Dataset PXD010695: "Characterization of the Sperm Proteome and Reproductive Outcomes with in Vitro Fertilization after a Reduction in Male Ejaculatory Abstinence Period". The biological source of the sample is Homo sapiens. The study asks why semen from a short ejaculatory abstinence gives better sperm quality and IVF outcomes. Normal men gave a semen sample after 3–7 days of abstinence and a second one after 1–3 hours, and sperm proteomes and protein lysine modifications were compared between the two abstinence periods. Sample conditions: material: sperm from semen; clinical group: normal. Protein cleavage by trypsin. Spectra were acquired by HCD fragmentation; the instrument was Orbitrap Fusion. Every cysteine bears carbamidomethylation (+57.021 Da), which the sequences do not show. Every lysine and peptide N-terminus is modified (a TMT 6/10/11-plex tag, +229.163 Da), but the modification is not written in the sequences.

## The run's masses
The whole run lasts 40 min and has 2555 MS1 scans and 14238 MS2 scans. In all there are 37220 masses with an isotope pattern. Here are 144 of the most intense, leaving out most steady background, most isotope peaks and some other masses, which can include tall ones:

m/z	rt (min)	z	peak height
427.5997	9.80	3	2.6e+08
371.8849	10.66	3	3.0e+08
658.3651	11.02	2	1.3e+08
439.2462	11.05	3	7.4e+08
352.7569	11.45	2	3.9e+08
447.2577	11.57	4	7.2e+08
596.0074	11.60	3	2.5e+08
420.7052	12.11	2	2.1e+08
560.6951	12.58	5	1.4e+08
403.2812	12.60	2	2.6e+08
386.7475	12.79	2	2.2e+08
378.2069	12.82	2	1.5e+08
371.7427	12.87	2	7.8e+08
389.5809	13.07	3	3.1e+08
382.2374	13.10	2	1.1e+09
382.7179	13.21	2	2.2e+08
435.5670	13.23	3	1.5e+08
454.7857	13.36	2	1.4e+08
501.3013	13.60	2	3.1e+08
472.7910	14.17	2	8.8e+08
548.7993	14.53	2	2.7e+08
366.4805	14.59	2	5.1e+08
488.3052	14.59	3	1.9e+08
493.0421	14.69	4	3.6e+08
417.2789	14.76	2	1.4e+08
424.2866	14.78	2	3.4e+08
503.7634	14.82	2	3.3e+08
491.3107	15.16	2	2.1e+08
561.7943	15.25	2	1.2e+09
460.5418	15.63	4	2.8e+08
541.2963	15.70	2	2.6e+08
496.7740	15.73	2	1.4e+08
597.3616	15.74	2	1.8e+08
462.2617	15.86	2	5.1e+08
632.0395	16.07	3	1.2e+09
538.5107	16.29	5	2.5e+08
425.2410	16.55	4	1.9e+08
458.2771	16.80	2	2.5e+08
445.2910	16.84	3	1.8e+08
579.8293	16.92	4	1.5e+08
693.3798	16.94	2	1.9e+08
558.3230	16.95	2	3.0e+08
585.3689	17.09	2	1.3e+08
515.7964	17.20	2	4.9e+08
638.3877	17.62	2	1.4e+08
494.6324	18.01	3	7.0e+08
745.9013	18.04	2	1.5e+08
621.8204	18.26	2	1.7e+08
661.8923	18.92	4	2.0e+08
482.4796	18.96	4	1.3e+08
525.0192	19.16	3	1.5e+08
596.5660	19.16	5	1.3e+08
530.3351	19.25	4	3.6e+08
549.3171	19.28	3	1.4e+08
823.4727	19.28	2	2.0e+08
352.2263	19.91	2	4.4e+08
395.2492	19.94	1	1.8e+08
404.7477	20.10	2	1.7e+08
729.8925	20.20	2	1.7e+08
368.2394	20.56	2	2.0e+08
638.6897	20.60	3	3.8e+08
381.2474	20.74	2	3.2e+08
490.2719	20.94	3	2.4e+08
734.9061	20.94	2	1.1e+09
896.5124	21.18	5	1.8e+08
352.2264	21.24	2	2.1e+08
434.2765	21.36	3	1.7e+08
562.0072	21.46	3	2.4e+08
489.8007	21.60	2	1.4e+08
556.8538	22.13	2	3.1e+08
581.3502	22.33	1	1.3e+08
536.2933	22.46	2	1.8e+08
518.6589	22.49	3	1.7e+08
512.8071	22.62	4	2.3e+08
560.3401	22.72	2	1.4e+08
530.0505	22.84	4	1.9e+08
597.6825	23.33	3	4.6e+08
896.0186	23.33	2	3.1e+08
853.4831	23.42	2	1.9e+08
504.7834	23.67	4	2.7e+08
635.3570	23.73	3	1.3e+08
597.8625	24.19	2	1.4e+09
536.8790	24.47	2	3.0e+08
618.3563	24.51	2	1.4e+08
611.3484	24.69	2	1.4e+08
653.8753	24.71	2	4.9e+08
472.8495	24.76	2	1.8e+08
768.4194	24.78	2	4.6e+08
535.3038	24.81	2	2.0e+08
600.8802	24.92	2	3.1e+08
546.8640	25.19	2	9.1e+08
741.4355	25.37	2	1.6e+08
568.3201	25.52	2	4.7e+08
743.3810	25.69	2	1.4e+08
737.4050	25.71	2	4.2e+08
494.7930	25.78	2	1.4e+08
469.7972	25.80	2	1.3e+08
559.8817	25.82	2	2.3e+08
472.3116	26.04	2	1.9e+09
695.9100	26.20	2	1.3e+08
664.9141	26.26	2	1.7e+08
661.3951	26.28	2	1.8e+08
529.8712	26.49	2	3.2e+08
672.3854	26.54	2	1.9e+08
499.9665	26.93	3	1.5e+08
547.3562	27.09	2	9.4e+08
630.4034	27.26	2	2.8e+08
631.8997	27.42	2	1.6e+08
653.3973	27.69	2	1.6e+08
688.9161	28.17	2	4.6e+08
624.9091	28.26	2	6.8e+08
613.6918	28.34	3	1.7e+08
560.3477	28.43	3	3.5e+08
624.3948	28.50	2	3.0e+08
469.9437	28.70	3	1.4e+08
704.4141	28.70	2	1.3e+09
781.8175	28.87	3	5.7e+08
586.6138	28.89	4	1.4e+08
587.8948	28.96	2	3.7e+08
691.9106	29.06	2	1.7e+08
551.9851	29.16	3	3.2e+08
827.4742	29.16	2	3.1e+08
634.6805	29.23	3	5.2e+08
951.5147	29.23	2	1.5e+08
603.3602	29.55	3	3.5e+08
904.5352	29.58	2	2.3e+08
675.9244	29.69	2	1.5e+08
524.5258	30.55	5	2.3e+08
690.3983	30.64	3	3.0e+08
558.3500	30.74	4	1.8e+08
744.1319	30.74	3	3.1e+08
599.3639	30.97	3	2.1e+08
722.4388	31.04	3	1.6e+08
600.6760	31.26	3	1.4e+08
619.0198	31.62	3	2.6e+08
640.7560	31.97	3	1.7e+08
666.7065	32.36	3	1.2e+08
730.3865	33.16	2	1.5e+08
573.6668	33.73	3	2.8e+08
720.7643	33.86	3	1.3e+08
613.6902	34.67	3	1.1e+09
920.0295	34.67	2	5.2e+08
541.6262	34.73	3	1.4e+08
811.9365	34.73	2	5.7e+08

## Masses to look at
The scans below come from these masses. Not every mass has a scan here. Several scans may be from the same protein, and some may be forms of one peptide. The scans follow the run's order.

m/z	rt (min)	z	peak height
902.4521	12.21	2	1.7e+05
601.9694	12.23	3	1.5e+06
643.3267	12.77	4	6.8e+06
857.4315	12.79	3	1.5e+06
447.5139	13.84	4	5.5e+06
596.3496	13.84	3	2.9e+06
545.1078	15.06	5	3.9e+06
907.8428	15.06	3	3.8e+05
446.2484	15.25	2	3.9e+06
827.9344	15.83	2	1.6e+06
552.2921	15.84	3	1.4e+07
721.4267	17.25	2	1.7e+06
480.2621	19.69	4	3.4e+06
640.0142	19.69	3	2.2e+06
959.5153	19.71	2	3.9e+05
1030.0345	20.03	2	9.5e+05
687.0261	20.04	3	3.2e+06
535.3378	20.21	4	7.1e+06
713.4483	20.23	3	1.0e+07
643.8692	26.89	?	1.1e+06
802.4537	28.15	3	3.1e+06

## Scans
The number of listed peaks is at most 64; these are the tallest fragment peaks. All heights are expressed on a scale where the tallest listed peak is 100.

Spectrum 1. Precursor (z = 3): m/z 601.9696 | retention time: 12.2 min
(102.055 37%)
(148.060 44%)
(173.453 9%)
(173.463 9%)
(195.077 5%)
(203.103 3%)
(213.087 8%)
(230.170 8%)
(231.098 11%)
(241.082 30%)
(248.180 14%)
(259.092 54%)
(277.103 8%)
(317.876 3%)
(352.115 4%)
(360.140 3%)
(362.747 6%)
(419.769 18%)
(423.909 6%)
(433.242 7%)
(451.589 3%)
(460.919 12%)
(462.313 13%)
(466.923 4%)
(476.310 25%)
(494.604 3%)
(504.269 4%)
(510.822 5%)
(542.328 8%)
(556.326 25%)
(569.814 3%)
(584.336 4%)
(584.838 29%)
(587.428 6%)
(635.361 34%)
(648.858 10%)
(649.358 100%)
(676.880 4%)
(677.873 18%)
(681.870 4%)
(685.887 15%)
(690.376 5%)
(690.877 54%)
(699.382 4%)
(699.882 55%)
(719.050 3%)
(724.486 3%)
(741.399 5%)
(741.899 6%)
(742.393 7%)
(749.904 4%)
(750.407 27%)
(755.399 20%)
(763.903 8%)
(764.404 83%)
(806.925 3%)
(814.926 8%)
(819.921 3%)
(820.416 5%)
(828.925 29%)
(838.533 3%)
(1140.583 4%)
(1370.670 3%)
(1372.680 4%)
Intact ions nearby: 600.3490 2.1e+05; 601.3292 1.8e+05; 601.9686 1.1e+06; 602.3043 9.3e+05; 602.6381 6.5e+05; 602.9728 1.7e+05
Peak identities:
148.060 y1
277.103 y2
587.428 b1
724.486 b2
362.747 b2++
838.533 b3
419.769 b3++
476.310 b4++
556.326 b5++
584.838 b6++
649.358 b7++
699.882 b8++
764.404 b9++
828.925 b10++
259.092 y2-H2O
690.877 b8-H2O++
755.399 b9-H2O++
819.921 b10-H2O++
820.416 b10-NH3++
203.103 int ET-CO
213.087 int ET-H2O
231.098 int ET
360.140 int ETE
102.055 Imm-E
230.170 intact tag
Peptide matches:
1. KHNLCGETEEE, confident, 99%
Source protein: Glutathione S-transferase Mu 4 (GSTM4, Q03013) (or a close relative)

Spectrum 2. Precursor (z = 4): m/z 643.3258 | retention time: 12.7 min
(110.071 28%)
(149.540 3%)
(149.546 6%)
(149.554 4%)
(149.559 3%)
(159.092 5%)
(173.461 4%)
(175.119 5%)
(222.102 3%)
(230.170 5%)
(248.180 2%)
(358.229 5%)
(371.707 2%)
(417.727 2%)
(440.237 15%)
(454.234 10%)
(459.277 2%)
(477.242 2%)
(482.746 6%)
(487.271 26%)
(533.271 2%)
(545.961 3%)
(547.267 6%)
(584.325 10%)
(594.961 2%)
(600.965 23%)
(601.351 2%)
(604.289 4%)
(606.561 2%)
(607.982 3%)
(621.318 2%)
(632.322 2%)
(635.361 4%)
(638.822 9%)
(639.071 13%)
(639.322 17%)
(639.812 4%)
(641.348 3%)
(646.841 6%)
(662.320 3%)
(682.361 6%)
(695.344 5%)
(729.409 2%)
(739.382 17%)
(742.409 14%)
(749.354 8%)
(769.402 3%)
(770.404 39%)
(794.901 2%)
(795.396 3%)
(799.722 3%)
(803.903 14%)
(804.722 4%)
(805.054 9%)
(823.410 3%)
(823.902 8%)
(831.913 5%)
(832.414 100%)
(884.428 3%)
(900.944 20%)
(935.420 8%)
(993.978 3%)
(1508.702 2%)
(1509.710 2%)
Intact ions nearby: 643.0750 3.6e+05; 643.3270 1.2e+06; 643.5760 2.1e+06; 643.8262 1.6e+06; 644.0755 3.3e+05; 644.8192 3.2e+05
Peak identities:
175.119 y1
477.242 y4
662.320 y6
749.354 y7
935.420 y9
646.841 y10++
682.361 y11++
739.382 y12++
803.903 y13++
832.414 y14++
900.944 y15++
600.965 y15+++
993.978 y16++
695.344 y17+++
358.229 b1
487.271 b2
584.325 b3
770.404 b4
454.234 b5++
482.746 b6++
547.267 b7++
604.289 b8++
639.812 b9++
545.961 b10+++
607.982 b12+++
794.901 y13-H2O++
795.396 y13-NH3++
823.410 y14-H2O++
823.902 y14-NH3++
459.277 a2
742.409 a4
638.822 prec-H2O++++
639.071 prec-NH3++++
110.071 Imm-H
159.092 Imm-W
230.170 intact tag
639.322 prec-NH3++++ isotope
Peptide matches:
1. QEPWHGENAKGESGQSTNR, confident, 99%
Source protein: Semenogelin-1 (SEMG1, P04279)

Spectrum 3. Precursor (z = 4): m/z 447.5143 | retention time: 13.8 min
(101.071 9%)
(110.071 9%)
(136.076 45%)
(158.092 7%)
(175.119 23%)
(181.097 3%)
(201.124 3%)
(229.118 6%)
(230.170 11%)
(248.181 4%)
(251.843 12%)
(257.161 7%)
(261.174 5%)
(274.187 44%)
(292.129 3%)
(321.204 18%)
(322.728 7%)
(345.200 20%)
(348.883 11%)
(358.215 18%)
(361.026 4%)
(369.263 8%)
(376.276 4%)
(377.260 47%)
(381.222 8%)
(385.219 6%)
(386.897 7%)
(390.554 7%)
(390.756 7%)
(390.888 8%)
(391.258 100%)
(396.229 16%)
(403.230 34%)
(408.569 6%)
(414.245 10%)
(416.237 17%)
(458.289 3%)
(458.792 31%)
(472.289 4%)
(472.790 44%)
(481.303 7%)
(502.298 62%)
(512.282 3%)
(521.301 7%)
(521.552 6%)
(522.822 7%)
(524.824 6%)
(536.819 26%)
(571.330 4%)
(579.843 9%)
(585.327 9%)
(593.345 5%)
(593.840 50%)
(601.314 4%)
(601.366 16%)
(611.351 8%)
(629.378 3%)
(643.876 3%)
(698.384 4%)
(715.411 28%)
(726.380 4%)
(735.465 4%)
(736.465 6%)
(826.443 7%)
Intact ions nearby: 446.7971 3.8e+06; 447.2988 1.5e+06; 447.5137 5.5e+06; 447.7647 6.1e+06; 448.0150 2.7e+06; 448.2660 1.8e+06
Peak identities:
175.119 y1
274.187 y2
403.230 y3
502.298 y4
601.366 y5
715.411 y6
322.728 b2++
391.258 b3++
261.174 b3+++
472.790 b4++
536.819 b5++
593.840 b6++
396.229 b6+++
158.092 y1-NH3
257.161 y2-NH3
385.219 y3-H2O
698.384 y6-NH3
826.443 y7-NH3
585.327 b6-NH3++
201.124 int VE-CO
229.118 int VE
292.129 int YQ
101.071 Imm-Q
110.071 Imm-H
136.076 Imm-Y
230.170 intact tag
Peptide matches:
1. KGHYQNVVEVR, confident, 99%
Source protein: Semenogelin-1 (SEMG1, P04279)

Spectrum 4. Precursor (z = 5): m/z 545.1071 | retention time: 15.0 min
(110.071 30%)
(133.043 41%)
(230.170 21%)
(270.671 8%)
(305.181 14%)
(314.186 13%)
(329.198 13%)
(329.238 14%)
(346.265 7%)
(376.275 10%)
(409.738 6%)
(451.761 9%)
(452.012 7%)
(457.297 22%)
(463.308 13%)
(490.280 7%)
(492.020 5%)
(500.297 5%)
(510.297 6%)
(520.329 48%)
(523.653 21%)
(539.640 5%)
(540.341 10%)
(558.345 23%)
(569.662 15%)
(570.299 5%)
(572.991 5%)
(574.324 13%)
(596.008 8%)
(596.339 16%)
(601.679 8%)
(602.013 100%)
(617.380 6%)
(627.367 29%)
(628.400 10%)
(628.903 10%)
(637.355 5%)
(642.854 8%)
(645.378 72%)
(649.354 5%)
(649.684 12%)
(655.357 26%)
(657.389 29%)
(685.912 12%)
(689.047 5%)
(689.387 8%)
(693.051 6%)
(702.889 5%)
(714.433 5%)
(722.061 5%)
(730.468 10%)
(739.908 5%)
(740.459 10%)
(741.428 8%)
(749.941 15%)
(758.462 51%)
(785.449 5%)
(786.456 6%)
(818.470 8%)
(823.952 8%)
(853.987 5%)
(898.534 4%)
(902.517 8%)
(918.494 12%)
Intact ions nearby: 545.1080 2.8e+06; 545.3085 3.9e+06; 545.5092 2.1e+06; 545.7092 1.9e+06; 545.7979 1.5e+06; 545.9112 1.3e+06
Peak identities:
376.275 y1
463.308 y2
520.329 y3
657.389 y4
329.198 y4++
785.449 y5
898.534 y6
628.400 y7++
685.912 y8++
749.941 y9++
500.297 y9+++
818.470 y10++
853.987 y11++
569.662 y11+++
902.517 y12++
602.013 y12+++
655.357 y13+++
693.051 y14+++
722.061 y15+++
329.238 b1
457.297 b2
558.345 b3
645.378 b4
758.462 b5
918.494 b6
689.047 b14+++
627.367 b4-H2O
741.428 b5-NH3
617.380 a4
730.468 a5
714.433 int QDKL
110.071 Imm-H
133.043 Imm-C(cam)
230.170 intact tag
628.903 y7++ isotope
689.387 b14+++ isotope
Peptide matches:
1. VQTSLCPAHQDKLQHGSK, confident, 99%
Source protein: Semenogelin-1 (SEMG1, P04279)

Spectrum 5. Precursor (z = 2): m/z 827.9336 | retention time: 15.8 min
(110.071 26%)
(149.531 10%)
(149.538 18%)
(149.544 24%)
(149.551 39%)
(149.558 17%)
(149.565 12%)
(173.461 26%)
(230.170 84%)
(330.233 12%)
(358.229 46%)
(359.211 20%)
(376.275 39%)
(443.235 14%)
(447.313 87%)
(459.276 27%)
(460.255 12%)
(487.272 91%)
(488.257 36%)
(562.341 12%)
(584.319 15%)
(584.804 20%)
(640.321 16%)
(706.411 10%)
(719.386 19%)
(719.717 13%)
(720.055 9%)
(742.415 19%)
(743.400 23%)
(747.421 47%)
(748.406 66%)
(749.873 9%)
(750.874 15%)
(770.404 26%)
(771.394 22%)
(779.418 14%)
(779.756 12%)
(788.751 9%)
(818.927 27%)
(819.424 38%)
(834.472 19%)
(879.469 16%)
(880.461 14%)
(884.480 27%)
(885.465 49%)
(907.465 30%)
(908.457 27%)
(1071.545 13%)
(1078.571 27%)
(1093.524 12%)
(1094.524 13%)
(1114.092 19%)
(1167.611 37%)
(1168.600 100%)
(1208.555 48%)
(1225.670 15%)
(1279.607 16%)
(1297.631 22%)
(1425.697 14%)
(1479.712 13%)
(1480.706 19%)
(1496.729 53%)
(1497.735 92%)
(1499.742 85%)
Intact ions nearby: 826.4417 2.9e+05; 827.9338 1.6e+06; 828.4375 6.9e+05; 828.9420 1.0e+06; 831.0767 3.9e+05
Against scan 2, the neutral mass is about 915.42 Da lighter. The peaks in common include scan 2's b1, b2, b3 and b4. Shifted by that mass, divided by the ion's charge: that scan's y15++ to 443.235 (y6++ here).
Peak identities:
376.275 y1
447.313 y2
562.341 y3
748.406 y5
885.465 y6
443.235 y6++
1071.545 y7
1168.600 y8
584.804 y8++
1297.631 y9
358.229 b1
487.272 b2
584.319 b3
770.404 b4
907.465 b5
1093.524 b7
1208.555 b8
1279.607 b9
640.321 y9-H2O++
330.233 a1
459.276 a2
879.469 a5
818.927 prec-H2O++
819.424 prec-NH3++
110.071 Imm-H
230.170 intact tag
1094.524 b7 isotope
Peptide matches:
1. QEPWHGEN[+0.9840]AK, confident, 99%
Source protein: Semenogelin-1 (SEMG1, P04279)

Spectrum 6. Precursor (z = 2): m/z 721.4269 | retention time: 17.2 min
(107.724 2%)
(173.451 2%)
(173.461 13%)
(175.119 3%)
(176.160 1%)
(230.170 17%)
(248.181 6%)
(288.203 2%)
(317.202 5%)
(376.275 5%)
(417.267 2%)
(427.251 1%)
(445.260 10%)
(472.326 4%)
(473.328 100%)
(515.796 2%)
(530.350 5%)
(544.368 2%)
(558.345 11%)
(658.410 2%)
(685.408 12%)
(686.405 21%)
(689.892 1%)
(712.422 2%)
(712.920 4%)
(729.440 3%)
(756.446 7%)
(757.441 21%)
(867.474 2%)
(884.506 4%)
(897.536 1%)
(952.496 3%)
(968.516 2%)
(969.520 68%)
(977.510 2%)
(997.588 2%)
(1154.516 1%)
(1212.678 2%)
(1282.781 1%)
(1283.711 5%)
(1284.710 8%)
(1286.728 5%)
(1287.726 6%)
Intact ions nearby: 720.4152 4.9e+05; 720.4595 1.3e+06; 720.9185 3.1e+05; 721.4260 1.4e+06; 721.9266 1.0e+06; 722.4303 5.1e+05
Peak identities:
376.275 y1
473.328 y2
685.408 y4
756.446 y5
884.506 y6
997.588 y7
317.202 b1
445.260 b2
558.345 b3
686.405 b4
757.441 b5
969.520 b7
867.474 y6-NH3
427.251 b2-H2O
952.496 b7-NH3
417.267 a2
530.350 a3
658.410 a4
729.440 a5
712.422 prec-H2O++
230.170 intact tag
Peptide matches:
1. SQIQAPN[+0.9840]PK, confident, 99%
Source protein: Semenogelin-1 (SEMG1, P04279)

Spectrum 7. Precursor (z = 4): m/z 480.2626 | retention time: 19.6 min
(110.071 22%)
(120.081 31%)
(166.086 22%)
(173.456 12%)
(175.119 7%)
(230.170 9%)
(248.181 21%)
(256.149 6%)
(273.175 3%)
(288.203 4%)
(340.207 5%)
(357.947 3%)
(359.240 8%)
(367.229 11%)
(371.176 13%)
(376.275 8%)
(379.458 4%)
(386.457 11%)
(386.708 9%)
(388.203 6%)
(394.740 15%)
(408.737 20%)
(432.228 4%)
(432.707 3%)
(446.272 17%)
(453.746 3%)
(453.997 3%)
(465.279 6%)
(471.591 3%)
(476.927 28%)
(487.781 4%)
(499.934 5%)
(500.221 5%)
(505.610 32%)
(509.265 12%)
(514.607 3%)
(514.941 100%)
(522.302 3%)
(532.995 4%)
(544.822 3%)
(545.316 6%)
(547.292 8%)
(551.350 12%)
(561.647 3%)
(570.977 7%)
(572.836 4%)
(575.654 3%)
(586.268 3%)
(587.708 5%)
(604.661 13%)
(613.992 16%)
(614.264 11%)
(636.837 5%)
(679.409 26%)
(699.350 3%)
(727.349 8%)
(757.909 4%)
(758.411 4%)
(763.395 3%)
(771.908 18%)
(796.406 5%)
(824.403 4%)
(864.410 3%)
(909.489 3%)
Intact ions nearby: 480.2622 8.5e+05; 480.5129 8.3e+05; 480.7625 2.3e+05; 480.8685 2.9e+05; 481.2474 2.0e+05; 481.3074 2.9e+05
Peak identities:
166.086 y1
367.229 b1
551.350 b3
679.409 b4
340.207 b4++
408.737 b5++
465.279 b6++
522.302 b7++
636.837 b9++
476.927 b10+++
771.908 b11++
514.941 b11+++
547.292 b12+++
763.395 b11-NH3++
500.221 int NNDR
110.071 Imm-H
120.081 Imm-F
230.170 intact tag
Peptide matches:
1. HLAQHLNNDRNPLF, confident, 99%
Source protein: Semenogelin-1 (SEMG1, P04279)

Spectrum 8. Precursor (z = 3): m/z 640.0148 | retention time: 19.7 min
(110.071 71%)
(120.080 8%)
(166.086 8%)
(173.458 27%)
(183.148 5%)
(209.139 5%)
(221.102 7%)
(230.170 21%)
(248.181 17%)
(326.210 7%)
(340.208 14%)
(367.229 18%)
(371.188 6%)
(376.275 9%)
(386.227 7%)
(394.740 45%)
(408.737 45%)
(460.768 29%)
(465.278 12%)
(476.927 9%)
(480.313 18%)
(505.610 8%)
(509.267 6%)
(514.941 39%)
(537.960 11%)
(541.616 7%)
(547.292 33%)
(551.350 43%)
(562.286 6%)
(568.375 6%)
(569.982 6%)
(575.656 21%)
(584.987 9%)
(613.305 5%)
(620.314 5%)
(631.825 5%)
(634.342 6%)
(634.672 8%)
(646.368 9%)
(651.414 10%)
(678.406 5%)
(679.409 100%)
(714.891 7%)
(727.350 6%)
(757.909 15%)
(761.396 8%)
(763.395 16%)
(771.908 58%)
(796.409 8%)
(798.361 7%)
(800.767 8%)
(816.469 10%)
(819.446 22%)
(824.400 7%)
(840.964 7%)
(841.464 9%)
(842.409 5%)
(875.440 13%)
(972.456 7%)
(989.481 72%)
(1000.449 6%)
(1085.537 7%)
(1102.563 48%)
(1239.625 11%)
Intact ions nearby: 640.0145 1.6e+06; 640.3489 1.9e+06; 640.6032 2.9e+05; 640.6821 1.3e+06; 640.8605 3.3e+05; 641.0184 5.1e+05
Same neutral mass as scan 7, in a different charge state and at about the same time. Shared peaks include that scan's b1, b3, b4, b4++, b5++, b6++, b11++ and y1.
Peak identities:
166.086 y1
646.368 y5
761.396 y6
875.440 y7
989.481 y8
1102.563 y9
1239.625 y10
620.314 y10++
367.229 b1
480.313 b2
551.350 b3
679.409 b4
340.208 b4++
816.469 b5
408.737 b5++
465.278 b6++
714.891 b10++
771.908 b11++
972.456 y8-NH3
1085.537 y9-NH3
763.395 b11-NH3++
651.414 a4
634.342 prec-NH3+++
110.071 Imm-H
120.080 Imm-F
230.170 intact tag
634.672 prec-NH3+++ isotope
Peptide matches:
1. HLAQHLNNDRNPLF, confident, 99%
Source protein: Semenogelin-1 (SEMG1, P04279)

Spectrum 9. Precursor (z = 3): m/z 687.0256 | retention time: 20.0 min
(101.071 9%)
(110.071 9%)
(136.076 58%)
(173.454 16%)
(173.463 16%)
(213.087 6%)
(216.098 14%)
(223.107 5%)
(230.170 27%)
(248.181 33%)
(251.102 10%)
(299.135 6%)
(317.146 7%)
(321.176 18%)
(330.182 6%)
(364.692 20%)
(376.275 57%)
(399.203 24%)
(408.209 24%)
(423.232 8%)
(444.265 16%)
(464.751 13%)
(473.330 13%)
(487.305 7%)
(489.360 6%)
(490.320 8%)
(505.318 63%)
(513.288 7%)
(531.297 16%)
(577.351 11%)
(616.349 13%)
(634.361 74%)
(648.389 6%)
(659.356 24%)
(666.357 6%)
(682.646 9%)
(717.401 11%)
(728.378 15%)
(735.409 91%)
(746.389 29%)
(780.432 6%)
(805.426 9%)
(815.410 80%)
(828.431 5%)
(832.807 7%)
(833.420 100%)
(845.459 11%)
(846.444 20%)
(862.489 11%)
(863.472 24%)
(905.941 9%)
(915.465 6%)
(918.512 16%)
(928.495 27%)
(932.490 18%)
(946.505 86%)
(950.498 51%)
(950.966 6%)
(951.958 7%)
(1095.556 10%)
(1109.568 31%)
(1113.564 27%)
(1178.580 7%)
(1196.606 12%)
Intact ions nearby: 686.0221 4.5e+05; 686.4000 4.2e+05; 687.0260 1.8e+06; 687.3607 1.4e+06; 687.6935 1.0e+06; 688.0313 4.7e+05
Peak identities:
376.275 y1
505.318 y2
634.361 y3
735.409 y4
863.472 y5
950.498 y6
1113.564 y7
444.265 b2
531.297 b3
659.356 b4
746.389 b5
833.420 b6
946.505 b7
1109.568 b8
1196.606 b9
487.305 y2-H2O
616.349 y3-H2O
717.401 y4-H2O
845.459 y5-H2O
846.444 y5-NH3
423.232 y5-H2O++
932.490 y6-H2O
1095.556 y7-H2O
513.288 b3-H2O
728.378 b5-H2O
815.410 b6-H2O
928.495 b7-H2O
1178.580 b9-H2O
805.426 a6
918.512 a7
216.098 int SQ
223.107 int YS-CO
251.102 int YS
299.135 int SQT-H2O
317.146 int SQT
101.071 Imm-Q
136.076 Imm-Y
230.170 intact tag
Peptide matches:
1. DVSQSSIYSQTEEK, confident, 99%
Source protein: Semenogelin-1 (SEMG1, P04279)

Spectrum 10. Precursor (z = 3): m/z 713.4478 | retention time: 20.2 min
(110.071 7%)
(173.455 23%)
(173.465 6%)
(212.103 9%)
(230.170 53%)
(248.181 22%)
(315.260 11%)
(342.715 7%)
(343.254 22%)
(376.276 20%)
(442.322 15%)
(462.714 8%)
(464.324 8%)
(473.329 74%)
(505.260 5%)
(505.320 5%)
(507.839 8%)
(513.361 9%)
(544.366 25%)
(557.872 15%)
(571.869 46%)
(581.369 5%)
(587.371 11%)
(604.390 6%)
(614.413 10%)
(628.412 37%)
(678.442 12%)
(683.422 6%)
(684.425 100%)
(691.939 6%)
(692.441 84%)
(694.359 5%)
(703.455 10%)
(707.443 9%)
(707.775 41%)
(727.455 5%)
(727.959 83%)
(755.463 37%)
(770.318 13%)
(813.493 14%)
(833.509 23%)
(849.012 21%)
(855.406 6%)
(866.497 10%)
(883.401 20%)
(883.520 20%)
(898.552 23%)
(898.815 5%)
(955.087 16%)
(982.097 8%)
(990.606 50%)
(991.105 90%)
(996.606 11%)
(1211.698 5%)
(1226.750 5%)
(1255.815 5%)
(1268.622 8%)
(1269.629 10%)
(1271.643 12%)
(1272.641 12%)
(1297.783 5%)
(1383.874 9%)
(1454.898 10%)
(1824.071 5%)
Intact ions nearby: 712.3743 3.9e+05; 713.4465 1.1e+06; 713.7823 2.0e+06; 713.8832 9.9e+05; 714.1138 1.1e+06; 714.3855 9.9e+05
Peak identities:
376.276 y1
473.329 y2
587.371 y3
684.425 y4
342.715 y4++
755.463 y5
883.520 y6
996.606 y7
1211.698 y9
813.493 y11++
849.012 y12++
898.552 y13++
343.254 b1
442.322 b2
513.361 b3
464.324 b5++
507.839 b6++
571.869 b7++
1255.815 b8
628.412 b8++
1383.874 b9
692.441 b9++
727.959 b10++
833.509 b12++
866.497 y6-NH3
315.260 a1
707.443 prec-H2O+++
707.775 prec-NH3+++
212.103 int PN
230.170 intact tag
Peptide matches:
1. LVAGKSQIQAPNPK, confident, 99%
Source protein: Semenogelin-1 (SEMG1, P04279)

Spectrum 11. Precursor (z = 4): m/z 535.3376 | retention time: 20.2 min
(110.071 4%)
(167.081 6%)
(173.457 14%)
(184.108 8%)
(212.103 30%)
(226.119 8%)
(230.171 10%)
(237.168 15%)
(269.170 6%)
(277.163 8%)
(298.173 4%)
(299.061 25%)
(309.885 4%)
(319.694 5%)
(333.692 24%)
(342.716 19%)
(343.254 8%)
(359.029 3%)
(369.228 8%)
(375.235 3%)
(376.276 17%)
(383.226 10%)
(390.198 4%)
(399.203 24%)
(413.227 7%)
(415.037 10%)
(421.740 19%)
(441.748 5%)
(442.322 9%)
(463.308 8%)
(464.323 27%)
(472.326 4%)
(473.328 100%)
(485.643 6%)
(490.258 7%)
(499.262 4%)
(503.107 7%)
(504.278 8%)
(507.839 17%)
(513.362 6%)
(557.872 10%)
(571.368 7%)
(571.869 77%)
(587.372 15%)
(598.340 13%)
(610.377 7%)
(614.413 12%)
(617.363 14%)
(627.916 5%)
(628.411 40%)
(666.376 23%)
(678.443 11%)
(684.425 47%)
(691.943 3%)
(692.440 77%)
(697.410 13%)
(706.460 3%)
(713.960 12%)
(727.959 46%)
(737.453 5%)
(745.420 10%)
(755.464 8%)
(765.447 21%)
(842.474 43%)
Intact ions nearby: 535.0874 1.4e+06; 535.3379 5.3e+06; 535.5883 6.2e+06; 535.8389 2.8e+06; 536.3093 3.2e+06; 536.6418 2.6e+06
The same neutral mass as scan 10, at another charge and at about the same time. Recurring here: that scan's b9++, b10++, y1, y2, y3, y4, y4++ and y5.
Peak identities:
376.276 y1
473.328 y2
237.168 y2++
587.372 y3
684.425 y4
342.716 y4++
755.464 y5
343.254 b1
442.322 b2
513.362 b3
464.323 b5++
507.839 b6++
571.869 b7++
628.411 b8++
692.440 b9++
727.959 b10++
184.108 int PN-CO
212.103 int PN
230.171 intact tag
Peptide matches:
1. LVAGKSQIQAPNPK, confident, 99%
Source protein: Semenogelin-1 (SEMG1, P04279)

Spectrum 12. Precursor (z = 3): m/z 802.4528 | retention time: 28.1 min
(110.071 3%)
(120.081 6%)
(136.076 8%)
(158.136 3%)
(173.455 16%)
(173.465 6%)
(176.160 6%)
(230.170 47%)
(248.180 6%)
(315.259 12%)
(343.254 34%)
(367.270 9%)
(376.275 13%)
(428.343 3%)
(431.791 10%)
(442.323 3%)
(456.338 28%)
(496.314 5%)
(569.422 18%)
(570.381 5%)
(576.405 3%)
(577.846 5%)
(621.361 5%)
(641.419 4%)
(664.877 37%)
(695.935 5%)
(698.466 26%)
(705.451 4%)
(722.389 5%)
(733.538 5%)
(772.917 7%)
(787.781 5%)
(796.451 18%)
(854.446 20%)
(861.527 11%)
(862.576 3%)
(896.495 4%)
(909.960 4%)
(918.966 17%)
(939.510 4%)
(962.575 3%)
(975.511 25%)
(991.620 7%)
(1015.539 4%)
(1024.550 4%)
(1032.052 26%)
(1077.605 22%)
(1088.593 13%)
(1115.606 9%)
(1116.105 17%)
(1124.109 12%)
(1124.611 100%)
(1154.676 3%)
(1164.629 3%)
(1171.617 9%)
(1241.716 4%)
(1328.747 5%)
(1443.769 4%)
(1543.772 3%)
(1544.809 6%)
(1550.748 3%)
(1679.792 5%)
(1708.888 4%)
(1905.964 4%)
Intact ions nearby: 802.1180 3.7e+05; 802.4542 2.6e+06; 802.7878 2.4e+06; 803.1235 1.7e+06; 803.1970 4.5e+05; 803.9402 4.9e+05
Peak identities:
376.275 y1
733.538 y2
367.270 y2++
862.576 y3
431.791 y3++
991.620 y4
496.314 y4++
1154.676 y5
577.846 y5++
1241.716 y6
621.361 y6++
1328.747 y7
664.877 y7++
1443.769 y8
722.389 y8++
1544.809 y9
772.917 y9++
854.446 y10++
918.966 y11++
975.511 y12++
1032.052 y13++
343.254 b1
456.338 b2
569.422 b3
698.466 b4
861.527 b5
962.575 b6
1077.605 b7
1164.629 b8
1543.772 b11
1015.539 b13++
909.960 y11-H2O++
315.259 a1
428.343 a2
796.451 prec-H2O+++
136.076 Imm-Y
230.170 intact tag
Peptide matches:
1. LLLEYTDSSYEEKK, confident, 99%
Source protein: Glutathione S-transferase Mu 4 (GSTM4, Q03013) (or a close relative)

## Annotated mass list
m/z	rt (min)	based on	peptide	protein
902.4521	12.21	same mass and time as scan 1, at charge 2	KHNLCGETEEE	GSTM4 (or a close relative)
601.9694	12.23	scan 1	KHNLCGETEEE	GSTM4 (or a close relative)
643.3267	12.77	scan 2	QEPWHGENAKGESGQSTNR	SEMG1
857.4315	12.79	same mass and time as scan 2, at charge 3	QEPWHGENAKGESGQSTNR	SEMG1
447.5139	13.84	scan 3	KGHYQNVVEVR	SEMG1
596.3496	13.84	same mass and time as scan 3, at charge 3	KGHYQNVVEVR	SEMG1
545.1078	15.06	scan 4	VQTSLCPAHQDKLQHGSK	SEMG1
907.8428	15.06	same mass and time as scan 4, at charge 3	VQTSLCPAHQDKLQHGSK	SEMG1
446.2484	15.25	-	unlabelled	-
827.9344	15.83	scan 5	QEPWHGEN[+0.9840]AK	SEMG1
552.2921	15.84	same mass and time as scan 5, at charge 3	QEPWHGEN[+0.9840]AK	SEMG1
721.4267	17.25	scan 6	SQIQAPN[+0.9840]PK	SEMG1
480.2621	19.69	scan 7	HLAQHLNNDRNPLF	SEMG1
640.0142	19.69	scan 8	HLAQHLNNDRNPLF	SEMG1
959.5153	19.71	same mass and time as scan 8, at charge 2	HLAQHLNNDRNPLF	SEMG1
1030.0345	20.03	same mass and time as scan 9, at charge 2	DVSQSSIYSQTEEK	SEMG1
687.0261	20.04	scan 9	DVSQSSIYSQTEEK	SEMG1
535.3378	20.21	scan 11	LVAGKSQIQAPNPK	SEMG1
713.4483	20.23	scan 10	LVAGKSQIQAPNPK	SEMG1
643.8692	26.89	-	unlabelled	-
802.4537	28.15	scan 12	LLLEYTDSSYEEKK	GSTM4 (or a close relative)

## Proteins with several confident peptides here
- Scans 1 and 12: 2 peptides of Glutathione S-transferase Mu 4 (GSTM4, Q03013). These scans cover residues 19-32 and 83-93 of its 218 residues. Each could also come from a close relative.
- Scans 2, 3, 4, 5, 6, 7, 8, 9, 10 and 11: 8 peptides of Semenogelin-1 (SEMG1, P04279). These scans cover residues 217-227, 234-251, 308-321, 381-413 and 448-461 of its 462 residues.